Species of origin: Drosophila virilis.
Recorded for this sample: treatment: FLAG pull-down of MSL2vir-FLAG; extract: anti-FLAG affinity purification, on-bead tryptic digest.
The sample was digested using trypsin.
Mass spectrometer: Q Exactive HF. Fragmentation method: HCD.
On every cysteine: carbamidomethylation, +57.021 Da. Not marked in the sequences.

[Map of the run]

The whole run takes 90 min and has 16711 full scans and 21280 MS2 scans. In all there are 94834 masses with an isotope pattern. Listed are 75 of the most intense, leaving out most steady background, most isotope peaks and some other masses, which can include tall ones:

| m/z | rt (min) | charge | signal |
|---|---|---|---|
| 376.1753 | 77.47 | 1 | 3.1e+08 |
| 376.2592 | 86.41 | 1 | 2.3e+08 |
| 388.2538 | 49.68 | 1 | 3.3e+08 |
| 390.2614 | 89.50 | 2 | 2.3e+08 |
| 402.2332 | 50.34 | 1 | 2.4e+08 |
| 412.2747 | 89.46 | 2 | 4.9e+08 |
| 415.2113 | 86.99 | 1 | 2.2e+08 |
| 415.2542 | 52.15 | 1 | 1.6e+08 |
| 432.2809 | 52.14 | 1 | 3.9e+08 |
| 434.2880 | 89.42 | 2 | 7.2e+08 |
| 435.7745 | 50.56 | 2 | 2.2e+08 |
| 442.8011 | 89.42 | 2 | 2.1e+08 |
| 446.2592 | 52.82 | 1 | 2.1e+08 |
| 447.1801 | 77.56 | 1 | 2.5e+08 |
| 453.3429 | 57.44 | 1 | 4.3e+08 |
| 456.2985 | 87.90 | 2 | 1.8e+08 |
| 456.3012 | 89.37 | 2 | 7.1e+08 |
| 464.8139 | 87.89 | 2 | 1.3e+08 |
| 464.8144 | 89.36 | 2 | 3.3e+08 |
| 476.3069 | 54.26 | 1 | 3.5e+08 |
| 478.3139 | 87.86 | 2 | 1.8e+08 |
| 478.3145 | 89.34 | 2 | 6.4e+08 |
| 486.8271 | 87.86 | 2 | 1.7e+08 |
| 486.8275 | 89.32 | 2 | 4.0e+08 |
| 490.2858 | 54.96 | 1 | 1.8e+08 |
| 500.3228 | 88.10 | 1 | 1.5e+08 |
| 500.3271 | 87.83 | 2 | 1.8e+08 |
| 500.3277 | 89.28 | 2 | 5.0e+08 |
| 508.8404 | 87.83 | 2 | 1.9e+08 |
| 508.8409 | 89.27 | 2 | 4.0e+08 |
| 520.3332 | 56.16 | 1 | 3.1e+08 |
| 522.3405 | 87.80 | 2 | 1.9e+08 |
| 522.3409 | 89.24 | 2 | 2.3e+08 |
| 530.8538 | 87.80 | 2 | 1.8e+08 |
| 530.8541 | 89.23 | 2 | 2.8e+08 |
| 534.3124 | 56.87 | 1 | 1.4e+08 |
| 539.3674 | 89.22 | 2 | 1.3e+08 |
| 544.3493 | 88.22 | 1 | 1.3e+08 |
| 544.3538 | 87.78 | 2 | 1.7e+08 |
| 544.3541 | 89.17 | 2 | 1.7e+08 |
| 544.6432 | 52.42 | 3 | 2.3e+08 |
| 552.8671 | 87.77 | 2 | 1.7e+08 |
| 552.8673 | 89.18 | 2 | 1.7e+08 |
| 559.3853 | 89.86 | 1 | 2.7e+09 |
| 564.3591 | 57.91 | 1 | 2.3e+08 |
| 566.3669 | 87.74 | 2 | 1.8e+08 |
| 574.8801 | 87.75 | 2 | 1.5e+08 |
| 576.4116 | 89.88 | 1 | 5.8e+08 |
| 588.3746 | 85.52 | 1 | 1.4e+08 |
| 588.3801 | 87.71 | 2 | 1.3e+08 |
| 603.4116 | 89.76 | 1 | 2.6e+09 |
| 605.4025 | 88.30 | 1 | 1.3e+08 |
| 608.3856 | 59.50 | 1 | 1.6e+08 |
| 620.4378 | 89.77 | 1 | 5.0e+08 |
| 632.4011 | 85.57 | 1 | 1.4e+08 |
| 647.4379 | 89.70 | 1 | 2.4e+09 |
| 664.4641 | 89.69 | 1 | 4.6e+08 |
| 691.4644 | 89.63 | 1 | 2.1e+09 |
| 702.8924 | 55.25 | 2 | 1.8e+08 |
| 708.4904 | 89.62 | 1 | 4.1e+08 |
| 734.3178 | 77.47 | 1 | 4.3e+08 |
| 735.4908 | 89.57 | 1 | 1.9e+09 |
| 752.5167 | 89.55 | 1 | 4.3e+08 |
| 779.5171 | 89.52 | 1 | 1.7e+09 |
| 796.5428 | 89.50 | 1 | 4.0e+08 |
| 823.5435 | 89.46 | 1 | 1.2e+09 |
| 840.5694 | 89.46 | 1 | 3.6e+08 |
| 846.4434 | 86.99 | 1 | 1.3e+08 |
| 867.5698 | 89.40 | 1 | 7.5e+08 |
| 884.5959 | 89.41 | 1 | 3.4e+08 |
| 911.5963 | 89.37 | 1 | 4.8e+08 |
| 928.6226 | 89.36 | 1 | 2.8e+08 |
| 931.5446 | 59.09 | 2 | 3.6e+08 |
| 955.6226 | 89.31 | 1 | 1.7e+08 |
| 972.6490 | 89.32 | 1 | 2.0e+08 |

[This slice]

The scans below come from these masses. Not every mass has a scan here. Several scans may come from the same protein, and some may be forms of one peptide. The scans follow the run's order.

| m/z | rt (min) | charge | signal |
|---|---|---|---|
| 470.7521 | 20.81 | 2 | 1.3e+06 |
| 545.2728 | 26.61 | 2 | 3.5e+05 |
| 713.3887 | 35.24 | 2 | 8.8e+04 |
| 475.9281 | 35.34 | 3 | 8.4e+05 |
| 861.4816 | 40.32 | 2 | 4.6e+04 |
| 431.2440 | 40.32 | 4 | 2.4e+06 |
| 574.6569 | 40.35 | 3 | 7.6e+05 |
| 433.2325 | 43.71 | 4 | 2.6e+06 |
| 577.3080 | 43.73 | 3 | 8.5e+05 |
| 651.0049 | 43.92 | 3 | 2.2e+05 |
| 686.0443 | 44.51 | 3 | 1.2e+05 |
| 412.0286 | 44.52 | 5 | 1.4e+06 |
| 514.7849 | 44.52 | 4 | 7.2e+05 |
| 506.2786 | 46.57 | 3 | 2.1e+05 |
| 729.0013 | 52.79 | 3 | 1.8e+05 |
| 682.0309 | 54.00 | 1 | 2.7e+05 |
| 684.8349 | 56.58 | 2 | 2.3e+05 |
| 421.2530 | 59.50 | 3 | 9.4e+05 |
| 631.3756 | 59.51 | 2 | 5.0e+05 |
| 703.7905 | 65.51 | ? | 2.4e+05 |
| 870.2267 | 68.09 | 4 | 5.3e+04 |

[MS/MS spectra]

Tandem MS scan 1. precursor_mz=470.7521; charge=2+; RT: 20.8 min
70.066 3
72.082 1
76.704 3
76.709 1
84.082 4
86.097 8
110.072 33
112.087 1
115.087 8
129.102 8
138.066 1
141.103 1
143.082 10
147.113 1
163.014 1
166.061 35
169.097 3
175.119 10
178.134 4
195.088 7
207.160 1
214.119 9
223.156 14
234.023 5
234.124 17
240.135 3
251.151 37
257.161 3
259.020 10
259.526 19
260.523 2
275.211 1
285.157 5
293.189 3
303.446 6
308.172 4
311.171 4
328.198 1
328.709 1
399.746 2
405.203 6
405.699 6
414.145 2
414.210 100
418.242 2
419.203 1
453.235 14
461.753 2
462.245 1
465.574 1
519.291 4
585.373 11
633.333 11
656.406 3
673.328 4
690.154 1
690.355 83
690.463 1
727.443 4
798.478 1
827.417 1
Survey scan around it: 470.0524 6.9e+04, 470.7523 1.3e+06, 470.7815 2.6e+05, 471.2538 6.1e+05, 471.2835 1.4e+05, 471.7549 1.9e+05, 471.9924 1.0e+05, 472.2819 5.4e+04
Sequences that fit:
#1 IHGNTGSVR (confident)
From: Large ribosomal subunit protein eL33 (Dvir\GJ24565, B4LZC4)
Matched peaks:
y1+: 175.119
y4+: 418.242
y5+: 519.291
y6+: 633.333
y7+: 690.355
y8+: 827.417
y8++: 414.210
b2+: 251.151
b3+: 308.172
y2-NH3+: 257.161
y7-NH3+: 673.328
y8-H2O++: 405.203
y8-NH3++: 405.699
a2+: 223.156
internal HG: 195.088
V immonium: 72.082
L/I immonium: 86.097
H immonium: 110.072
R-NH3 immonium: 112.087

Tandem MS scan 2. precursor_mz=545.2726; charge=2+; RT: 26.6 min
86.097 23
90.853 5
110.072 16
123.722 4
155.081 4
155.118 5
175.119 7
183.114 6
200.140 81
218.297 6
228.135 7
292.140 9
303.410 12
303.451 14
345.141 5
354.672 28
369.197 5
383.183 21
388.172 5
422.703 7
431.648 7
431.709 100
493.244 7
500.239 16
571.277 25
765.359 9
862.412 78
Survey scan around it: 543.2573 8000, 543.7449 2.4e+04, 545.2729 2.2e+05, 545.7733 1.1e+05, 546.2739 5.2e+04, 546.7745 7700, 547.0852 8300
Sequences that fit:
#1 NLPGHAMGHR (confident)
From: Large ribosomal subunit protein eL33 (Dvir\GJ24565, B4LZC4)
Matched peaks:
y1+: 175.119
y3+: 369.197
y4+: 500.239
y5+: 571.277
y6++: 354.672
y7+: 765.359
y7++: 383.183
y8+: 862.412
y8++: 431.709
b2+: 228.135
a2+: 200.140
internal PG: 155.081
internal PGH: 292.140
L/I immonium: 86.097
H immonium: 110.072

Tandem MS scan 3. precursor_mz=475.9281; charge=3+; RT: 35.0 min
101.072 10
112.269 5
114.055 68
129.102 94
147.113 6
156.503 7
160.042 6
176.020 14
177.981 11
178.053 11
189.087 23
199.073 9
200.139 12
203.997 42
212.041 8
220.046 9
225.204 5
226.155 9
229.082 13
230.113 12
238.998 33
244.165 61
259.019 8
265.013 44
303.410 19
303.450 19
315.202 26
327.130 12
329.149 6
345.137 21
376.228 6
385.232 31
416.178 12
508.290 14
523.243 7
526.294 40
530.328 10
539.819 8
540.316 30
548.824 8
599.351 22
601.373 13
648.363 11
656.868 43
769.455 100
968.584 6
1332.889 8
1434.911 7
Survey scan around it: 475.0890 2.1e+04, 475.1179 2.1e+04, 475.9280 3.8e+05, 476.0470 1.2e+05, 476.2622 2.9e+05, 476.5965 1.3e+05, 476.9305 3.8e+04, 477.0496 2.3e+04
Sequences that fit:
#1 [Acetyl]-ADTQAKPAASKAPK (confident)
From: Large ribosomal subunit protein eL33 (Dvir\GJ24565, B4LZC4)
Matched peaks:
y1+: 147.113
y2+: 244.165
y3+: 315.202
y5+: 530.328
y6+: 601.373
y8+: 769.455
y8++: 385.232
y10+: 968.584
y11++: 548.824
y12++: 599.351
y13++: 656.868
b1+: 114.055
b2+: 229.082
y1-H2O+: 129.102
y2-H2O+: 226.155
y8-H2O++: 376.228
y11-H2O++: 539.819
y11-NH3++: 540.316
y13-NH3++: 648.363
internal AK: 200.139
internal TQ: 230.113
internal DTQ-H2O: 327.130
internal DTQ: 345.137
internal DTQA: 416.178
Q immonium: 101.072

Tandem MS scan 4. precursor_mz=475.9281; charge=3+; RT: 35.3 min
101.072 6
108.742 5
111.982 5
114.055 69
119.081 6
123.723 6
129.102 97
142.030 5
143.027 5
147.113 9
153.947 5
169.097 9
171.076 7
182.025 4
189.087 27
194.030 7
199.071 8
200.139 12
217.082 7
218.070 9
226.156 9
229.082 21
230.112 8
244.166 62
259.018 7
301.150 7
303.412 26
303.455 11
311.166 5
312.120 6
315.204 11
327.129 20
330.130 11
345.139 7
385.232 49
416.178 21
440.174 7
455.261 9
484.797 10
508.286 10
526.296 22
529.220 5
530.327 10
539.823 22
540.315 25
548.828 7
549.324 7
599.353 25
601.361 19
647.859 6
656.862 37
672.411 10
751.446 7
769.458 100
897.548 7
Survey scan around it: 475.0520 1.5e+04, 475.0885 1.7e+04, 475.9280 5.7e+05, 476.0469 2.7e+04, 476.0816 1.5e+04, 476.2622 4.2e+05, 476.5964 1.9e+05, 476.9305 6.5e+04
Same precursor as scan 3 and at about the same time. The peaks in common include scan 3's y3+, y5+, y6+, y8+, y8++, y11++, y12++ and y13++.
Sequences that fit:
#1 [Acetyl]-ADTQAKPAASKAPK (confident)
From: Large ribosomal subunit protein eL33 (Dvir\GJ24565, B4LZC4)
Matched peaks:
y1+: 147.113
y2+: 244.166
y3+: 315.204
y5+: 530.327
y6+: 601.361
y7+: 672.411
y8+: 769.458
y8++: 385.232
y9+: 897.548
y10++: 484.797
y11++: 548.828
y12++: 599.353
y13++: 656.862
b1+: 114.055
b2+: 229.082
b3+: 330.130
b5+: 529.220
y1-H2O+: 129.102
y2-H2O+: 226.156
y8-H2O+: 751.446
y11-H2O++: 539.823
y11-NH3++: 540.315
y13-H2O++: 647.859
b3-H2O+: 312.120
b4-H2O+: 440.174
internal PA: 169.097
internal DT-CO: 189.087
internal DT-H2O: 199.071
internal AK: 200.139
internal DT: 217.082
internal TQ: 230.112
internal TQA: 301.150
internal DTQ-H2O: 327.129
internal DTQ: 345.139
internal DTQA: 416.178
internal PAASK: 455.261
internal PAASKA: 526.296
Q immonium: 101.072

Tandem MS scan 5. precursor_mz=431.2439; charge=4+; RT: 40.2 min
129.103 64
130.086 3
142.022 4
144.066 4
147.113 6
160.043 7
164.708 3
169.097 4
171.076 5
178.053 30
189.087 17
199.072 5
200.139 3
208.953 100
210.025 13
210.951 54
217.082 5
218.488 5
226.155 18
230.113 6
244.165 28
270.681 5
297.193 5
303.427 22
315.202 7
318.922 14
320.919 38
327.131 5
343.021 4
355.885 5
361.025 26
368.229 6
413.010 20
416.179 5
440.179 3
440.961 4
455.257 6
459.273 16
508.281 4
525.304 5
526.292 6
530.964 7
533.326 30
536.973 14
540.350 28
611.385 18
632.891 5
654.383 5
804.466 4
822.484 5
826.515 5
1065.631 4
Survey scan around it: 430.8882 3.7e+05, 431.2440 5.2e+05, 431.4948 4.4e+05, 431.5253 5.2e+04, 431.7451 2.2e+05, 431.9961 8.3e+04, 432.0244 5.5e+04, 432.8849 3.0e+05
Relative to scan 3, this peptide measures about 296.18 Da heavier. Shared peaks include that scan's y1+, y2+ and y3+. Shifted by that mass, divided by the ion's charge: that scan's y5+ to 826.515 (y8+ here), y8+ to 1065.631 (y11+ here), y8++ to 533.326 (y11++ here).
Sequences that fit:
#1 [Acetyl]-ADTQAKPAASKAPKAPK (confident)
From: Large ribosomal subunit protein eL33 (Dvir\GJ24565, B4LZC4)
Matched peaks:
y1+: 147.113
y2+: 244.165
y3+: 315.202
y5+: 540.350
y5++: 270.681
y6+: 611.385
y8+: 826.515
y11+: 1065.631
y11++: 533.326
y11+++: 355.885
y13++: 632.891
y16+++: 536.973
y1-H2O+: 129.103
y1-NH3+: 130.086
y2-H2O+: 226.155
y3-H2O+: 297.193
b4-H2O+: 440.179
internal AAS: 230.113
internal AKPA: 368.229
internal DTQA: 416.179
internal PAASK: 455.257

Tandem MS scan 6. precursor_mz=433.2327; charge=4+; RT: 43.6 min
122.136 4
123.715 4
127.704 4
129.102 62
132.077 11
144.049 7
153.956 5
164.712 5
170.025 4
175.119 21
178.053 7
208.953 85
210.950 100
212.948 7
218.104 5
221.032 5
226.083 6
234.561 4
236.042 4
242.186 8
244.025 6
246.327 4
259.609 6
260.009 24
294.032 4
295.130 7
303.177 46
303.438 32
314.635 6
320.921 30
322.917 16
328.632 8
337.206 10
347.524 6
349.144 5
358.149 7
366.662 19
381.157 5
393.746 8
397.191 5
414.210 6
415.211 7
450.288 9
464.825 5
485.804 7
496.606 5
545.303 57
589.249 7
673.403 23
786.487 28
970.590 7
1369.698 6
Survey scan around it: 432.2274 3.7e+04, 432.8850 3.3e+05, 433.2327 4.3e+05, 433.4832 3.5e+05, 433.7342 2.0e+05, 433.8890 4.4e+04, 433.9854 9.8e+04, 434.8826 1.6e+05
Sequences that fit:
#1 NQHENHAILKIEGAR (confident)
From: Large ribosomal subunit protein eL33 (Dvir\GJ24565, B4LZC4)
Matched peaks:
y1+: 175.119
y3+: 303.177
y5+: 545.303
y6+: 673.403
y6++: 337.206
y7+: 786.487
y7++: 393.746
y8++: 450.288
y9+: 970.590
y9++: 485.804
y13+++: 496.606
y4-H2O+: 414.210
b2-NH3+: 226.083

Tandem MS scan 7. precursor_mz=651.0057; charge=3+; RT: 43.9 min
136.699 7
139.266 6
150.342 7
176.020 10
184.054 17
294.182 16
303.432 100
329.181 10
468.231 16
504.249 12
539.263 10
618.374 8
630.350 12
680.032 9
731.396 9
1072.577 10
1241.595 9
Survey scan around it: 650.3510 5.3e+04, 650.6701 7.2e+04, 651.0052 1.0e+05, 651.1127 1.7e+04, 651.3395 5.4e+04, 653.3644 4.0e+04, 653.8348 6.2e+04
Sequences that fit:
#1 KAQANMPHGAAAATPTAVSR as its M+1 isotope (fairly confident)
From: Parafibromin (Dvir\GJ10306, B4M451)
Matched peaks:
y6+: 630.350
y7+: 731.396
y12+: 1072.577
b9++: 468.231
b11++: 539.263

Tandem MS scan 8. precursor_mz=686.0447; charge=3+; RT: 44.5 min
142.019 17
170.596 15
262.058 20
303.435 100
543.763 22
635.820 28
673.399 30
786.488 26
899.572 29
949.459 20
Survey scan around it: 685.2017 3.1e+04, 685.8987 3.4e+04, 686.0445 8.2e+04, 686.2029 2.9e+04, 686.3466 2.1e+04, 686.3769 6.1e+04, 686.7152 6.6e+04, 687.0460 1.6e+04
Sequences that fit:
#1 GLRNQHENHAILKIEGAR (fairly confident)
From: Large ribosomal subunit protein eL33 (Dvir\GJ24565, B4LZC4)
Matched peaks:
y6+: 673.399
y7+: 786.488
y8+: 899.572
b8+: 949.459
b9++: 543.763
b11++: 635.820

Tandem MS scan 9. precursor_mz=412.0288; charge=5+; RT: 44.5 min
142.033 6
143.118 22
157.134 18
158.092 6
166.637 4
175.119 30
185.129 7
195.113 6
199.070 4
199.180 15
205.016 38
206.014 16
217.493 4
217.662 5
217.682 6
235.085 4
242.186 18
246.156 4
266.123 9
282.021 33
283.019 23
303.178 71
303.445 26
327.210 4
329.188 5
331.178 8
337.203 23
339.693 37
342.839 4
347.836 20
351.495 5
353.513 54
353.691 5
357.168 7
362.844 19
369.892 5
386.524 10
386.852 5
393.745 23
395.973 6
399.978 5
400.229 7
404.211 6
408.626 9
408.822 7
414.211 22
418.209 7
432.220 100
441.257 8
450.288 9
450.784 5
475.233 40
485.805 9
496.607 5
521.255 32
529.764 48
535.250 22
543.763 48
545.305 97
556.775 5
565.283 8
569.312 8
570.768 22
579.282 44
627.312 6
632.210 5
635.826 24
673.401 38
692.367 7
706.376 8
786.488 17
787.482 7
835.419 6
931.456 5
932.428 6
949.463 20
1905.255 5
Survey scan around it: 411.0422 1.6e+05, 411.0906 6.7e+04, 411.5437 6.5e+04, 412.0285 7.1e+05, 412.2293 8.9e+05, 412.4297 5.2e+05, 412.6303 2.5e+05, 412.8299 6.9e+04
Same neutral mass as scan 8, in a different charge state and at about the same time. Shared peaks include that scan's b8+, b9++, b11++, y6+ and y7+.
Sequences that fit:
#1 GLRNQHENHAILKIEGAR (confident)
From: Large ribosomal subunit protein eL33 (Dvir\GJ24565, B4LZC4)
Matched peaks:
y1+: 175.119
y2+: 246.156
y3+: 303.178
y4+: 432.220
y5+: 545.305
y6+: 673.401
y6++: 337.203
y7+: 786.488
y7++: 393.745
y8++: 450.288
y9++: 485.805
y10+++: 369.892
y13+++: 496.607
b3+: 327.210
b4+: 441.257
b5+: 569.312
b6+: 706.376
b6++: 353.691
b7+: 835.419
b7++: 418.209
b8+: 949.463
b8++: 475.233
b9++: 543.763
b9+++: 362.844
b10++: 579.282
b10+++: 386.524
b11++: 635.826
b12++: 692.367
y1-NH3+: 158.092
y4-H2O+: 414.211
b8-H2O+: 931.456
b8-NH3+: 932.428
b9-NH3++: 535.250
b10-NH3++: 570.768
b11-NH3++: 627.312
a2+: 143.118
p-NH3^5: 408.626
internal AI-CO: 157.134
internal AI: 185.129
internal LK: 242.186
internal QH: 266.123

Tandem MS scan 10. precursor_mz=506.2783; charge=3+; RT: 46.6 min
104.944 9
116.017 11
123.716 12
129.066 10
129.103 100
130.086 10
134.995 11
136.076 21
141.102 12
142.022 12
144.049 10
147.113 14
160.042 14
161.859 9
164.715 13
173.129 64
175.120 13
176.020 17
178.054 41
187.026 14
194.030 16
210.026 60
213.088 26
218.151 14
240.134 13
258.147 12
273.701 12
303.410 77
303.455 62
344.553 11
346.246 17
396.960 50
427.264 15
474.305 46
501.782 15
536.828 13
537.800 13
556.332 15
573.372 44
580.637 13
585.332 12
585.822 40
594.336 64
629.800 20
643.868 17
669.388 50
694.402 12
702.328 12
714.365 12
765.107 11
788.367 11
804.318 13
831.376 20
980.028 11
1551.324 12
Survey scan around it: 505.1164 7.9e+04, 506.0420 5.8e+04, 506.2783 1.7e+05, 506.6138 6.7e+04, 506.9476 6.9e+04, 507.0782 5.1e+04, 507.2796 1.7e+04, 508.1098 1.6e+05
Sequences that fit:
#1 [Acetyl]-STVDKEELVQKAK (confident)
From: 14-3-3 protein zeta (Dvir\GJ22386, B4LMG4)
Matched peaks:
y1+: 147.113
y2+: 218.151
y3+: 346.246
y4+: 474.305
y5+: 573.372
y9++: 536.828
y10++: 594.336
y11++: 643.868
y12++: 694.402
b6+: 702.328
b7+: 831.376
y1-H2O+: 129.103
y1-NH3+: 130.086
y10-H2O++: 585.332
y10-NH3++: 585.822
b2-H2O+: 213.088

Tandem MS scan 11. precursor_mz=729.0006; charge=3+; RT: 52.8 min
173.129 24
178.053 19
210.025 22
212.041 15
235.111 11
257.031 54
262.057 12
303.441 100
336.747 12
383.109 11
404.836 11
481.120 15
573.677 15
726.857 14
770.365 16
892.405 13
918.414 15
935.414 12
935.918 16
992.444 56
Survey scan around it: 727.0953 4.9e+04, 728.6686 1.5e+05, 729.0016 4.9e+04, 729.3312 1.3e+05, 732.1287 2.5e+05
Sequences that fit:
#1 SLNSNESQFGPMRNEGNFR as its M+1 isotope (tentative)
From: RRM domain-containing protein (Dvir\GJ14327, B4MBA5), if the peptide is right
Matched peaks:
y12++: 726.857
y13++: 770.365
y16++: 935.414
y17++: 992.444
a2+: 173.129
y16++ isotope: 935.918

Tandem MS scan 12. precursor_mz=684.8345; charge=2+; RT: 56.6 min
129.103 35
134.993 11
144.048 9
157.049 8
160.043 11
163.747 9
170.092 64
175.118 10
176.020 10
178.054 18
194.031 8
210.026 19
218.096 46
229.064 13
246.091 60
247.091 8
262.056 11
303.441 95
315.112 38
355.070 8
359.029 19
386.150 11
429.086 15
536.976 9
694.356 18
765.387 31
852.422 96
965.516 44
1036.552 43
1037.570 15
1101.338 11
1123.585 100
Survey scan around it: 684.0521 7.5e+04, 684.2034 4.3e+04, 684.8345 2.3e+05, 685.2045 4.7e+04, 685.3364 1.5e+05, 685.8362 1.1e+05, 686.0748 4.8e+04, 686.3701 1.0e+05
Sequences that fit:
#1 NMSALSASTMSLR (confident)
From: Protein regulator of cytokinesis 1 (Dvir\GJ18655, B4M2H5)
Matched peaks:
y1+: 175.118
y6+: 694.356
y7+: 765.387
y8+: 852.422
y9+: 965.516
y10+: 1036.552
y11+: 1123.585
b2+: 246.091
b2-NH3+: 229.064
b3-H2O+: 315.112
b4-H2O+: 386.150
a2+: 218.096

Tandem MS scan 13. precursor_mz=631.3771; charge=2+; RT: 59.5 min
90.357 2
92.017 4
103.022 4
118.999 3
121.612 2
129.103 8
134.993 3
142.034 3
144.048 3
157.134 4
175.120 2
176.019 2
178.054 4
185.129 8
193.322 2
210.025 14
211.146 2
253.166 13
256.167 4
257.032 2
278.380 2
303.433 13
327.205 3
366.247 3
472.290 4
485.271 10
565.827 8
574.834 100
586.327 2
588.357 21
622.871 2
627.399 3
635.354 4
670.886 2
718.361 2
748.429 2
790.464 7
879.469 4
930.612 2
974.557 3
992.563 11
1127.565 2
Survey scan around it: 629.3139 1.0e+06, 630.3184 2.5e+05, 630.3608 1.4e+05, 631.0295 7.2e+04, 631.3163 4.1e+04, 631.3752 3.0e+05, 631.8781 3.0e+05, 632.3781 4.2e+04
Sequences that fit:
#1 IRIMLYPSRI (confident)
From: Large ribosomal subunit protein eL33 (Dvir\GJ24565, B4LZC4)
Matched peaks:
y4+: 472.290
y5+: 635.354
y6+: 748.429
y7+: 879.469
y8+: 992.563
y9++: 574.834
b5+: 627.399
b6+: 790.464
b8+: 974.557
b9++: 565.827
b2-NH3+: 253.166
b3-NH3+: 366.247
p-NH3++: 622.871

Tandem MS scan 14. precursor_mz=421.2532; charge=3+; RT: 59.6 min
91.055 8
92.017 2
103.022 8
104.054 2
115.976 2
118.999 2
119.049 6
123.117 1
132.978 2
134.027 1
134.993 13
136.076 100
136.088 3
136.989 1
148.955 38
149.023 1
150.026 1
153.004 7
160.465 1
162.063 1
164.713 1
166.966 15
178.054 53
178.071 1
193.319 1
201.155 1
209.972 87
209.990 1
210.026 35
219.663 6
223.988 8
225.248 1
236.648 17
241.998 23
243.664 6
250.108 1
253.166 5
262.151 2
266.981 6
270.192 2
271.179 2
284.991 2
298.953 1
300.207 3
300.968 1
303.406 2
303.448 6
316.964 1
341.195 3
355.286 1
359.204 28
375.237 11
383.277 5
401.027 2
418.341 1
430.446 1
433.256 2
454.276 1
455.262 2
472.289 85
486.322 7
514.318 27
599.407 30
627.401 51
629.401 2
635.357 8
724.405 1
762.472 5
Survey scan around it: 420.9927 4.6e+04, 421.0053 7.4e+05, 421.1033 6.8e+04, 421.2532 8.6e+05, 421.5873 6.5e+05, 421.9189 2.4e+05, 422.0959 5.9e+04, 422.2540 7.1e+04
Same neutral mass as scan 13, in a different charge state and at about the same time. Shared peaks include that scan's b5+, y4+ and y5+.
Sequences that fit:
#1 IRIMLYPSRI (confident)
From: Large ribosomal subunit protein eL33 (Dvir\GJ24565, B4LZC4)
Matched peaks:
y3+: 375.237
y4+: 472.289
y4++: 236.648
y5+: 635.357
b2+: 270.192
b3+: 383.277
b4+: 514.318
b5+: 627.401
y2-NH3+: 271.179
y4-H2O+: 454.276
y4-NH3+: 455.262
b2-NH3+: 253.166
a3+: 355.286
a4+: 486.322
a5+: 599.407
internal PSR: 341.195
M immonium: 104.054
Y immonium: 136.076

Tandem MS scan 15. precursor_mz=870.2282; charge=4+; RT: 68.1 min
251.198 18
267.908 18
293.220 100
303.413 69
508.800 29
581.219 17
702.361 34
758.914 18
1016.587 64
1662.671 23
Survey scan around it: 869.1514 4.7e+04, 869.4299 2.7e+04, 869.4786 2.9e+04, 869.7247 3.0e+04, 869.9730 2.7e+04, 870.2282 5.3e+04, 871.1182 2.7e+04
Sequences that fit:
#1 LLGIRPDTAAEEHLLSQANQSLTPNIFEKLR as its M+3 isotope (tentative)
From: Protein regulator of cytokinesis 1 (Dvir\GJ18655, B4M2H5), if the peptide is right
Matched peaks:
y8+: 1016.587
y8++: 508.800
b13++: 702.361
b14++: 758.914

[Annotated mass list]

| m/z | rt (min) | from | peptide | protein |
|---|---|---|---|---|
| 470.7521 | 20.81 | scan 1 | IHGNTGSVR | Large ribosomal subunit protein eL33 (B4LZC4) |
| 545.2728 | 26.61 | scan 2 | NLPGHAMGHR | Large ribosomal subunit protein eL33 (B4LZC4) |
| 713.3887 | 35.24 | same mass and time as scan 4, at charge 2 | [Acetyl]-ADTQAKPAASKAPK | Large ribosomal subunit protein eL33 (B4LZC4) |
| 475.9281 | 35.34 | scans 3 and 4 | [Acetyl]-ADTQAKPAASKAPK | Large ribosomal subunit protein eL33 (B4LZC4) |
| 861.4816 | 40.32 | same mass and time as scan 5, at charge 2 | [Acetyl]-ADTQAKPAASKAPKAPK | Large ribosomal subunit protein eL33 (B4LZC4) |
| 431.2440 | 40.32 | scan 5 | [Acetyl]-ADTQAKPAASKAPKAPK | Large ribosomal subunit protein eL33 (B4LZC4) |
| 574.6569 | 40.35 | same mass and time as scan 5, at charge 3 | [Acetyl]-ADTQAKPAASKAPKAPK | Large ribosomal subunit protein eL33 (B4LZC4) |
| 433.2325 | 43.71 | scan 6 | NQHENHAILKIEGAR | Large ribosomal subunit protein eL33 (B4LZC4) |
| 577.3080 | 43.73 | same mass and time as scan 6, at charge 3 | NQHENHAILKIEGAR | Large ribosomal subunit protein eL33 (B4LZC4) |
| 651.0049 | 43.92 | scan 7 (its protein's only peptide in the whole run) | KAQANMPHGAAAATPTAVSR as its M+1 isotope | Parafibromin (B4M451) (rests on one peptide) |
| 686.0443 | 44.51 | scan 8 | GLRNQHENHAILKIEGAR | Large ribosomal subunit protein eL33 (B4LZC4) |
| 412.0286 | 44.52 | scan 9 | GLRNQHENHAILKIEGAR | Large ribosomal subunit protein eL33 (B4LZC4) |
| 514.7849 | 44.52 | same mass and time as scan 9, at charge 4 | GLRNQHENHAILKIEGAR | Large ribosomal subunit protein eL33 (B4LZC4) |
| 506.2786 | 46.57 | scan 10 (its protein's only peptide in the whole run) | [Acetyl]-STVDKEELVQKAK | 14-3-3 protein zeta (B4LMG4) (rests on one peptide) |
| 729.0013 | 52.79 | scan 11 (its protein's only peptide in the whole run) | SLNSNESQFGPMRNEGNFR as its M+1 isotope (uncertain) | RRM domain-containing protein (B4MBA5), if the peptide is right (rests on one peptide) |
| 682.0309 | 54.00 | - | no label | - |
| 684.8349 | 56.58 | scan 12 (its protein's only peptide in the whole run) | NMSALSASTMSLR | Protein regulator of cytokinesis 1 (B4M2H5) (rests on one peptide) |
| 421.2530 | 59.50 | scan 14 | IRIMLYPSRI | Large ribosomal subunit protein eL33 (B4LZC4) |
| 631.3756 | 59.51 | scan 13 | IRIMLYPSRI | Large ribosomal subunit protein eL33 (B4LZC4) |
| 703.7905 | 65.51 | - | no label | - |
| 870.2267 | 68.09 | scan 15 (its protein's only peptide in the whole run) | LLGIRPDTAAEEHLLSQANQSLTPNIFEKLR as its M+3 isotope (uncertain) | Protein regulator of cytokinesis 1 (B4M2H5), if the peptide is right (rests on one peptide) |

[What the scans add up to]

- Scans 1, 2, 3, 4, 5, 6, 8, 9, 13 and 14: 7 peptides of Large ribosomal subunit protein eL33 (Dvir\GJ24565, B4LZC4). These scans cover residues 2-18, 64-81, 126-134 and 140-159 of its 159 residues.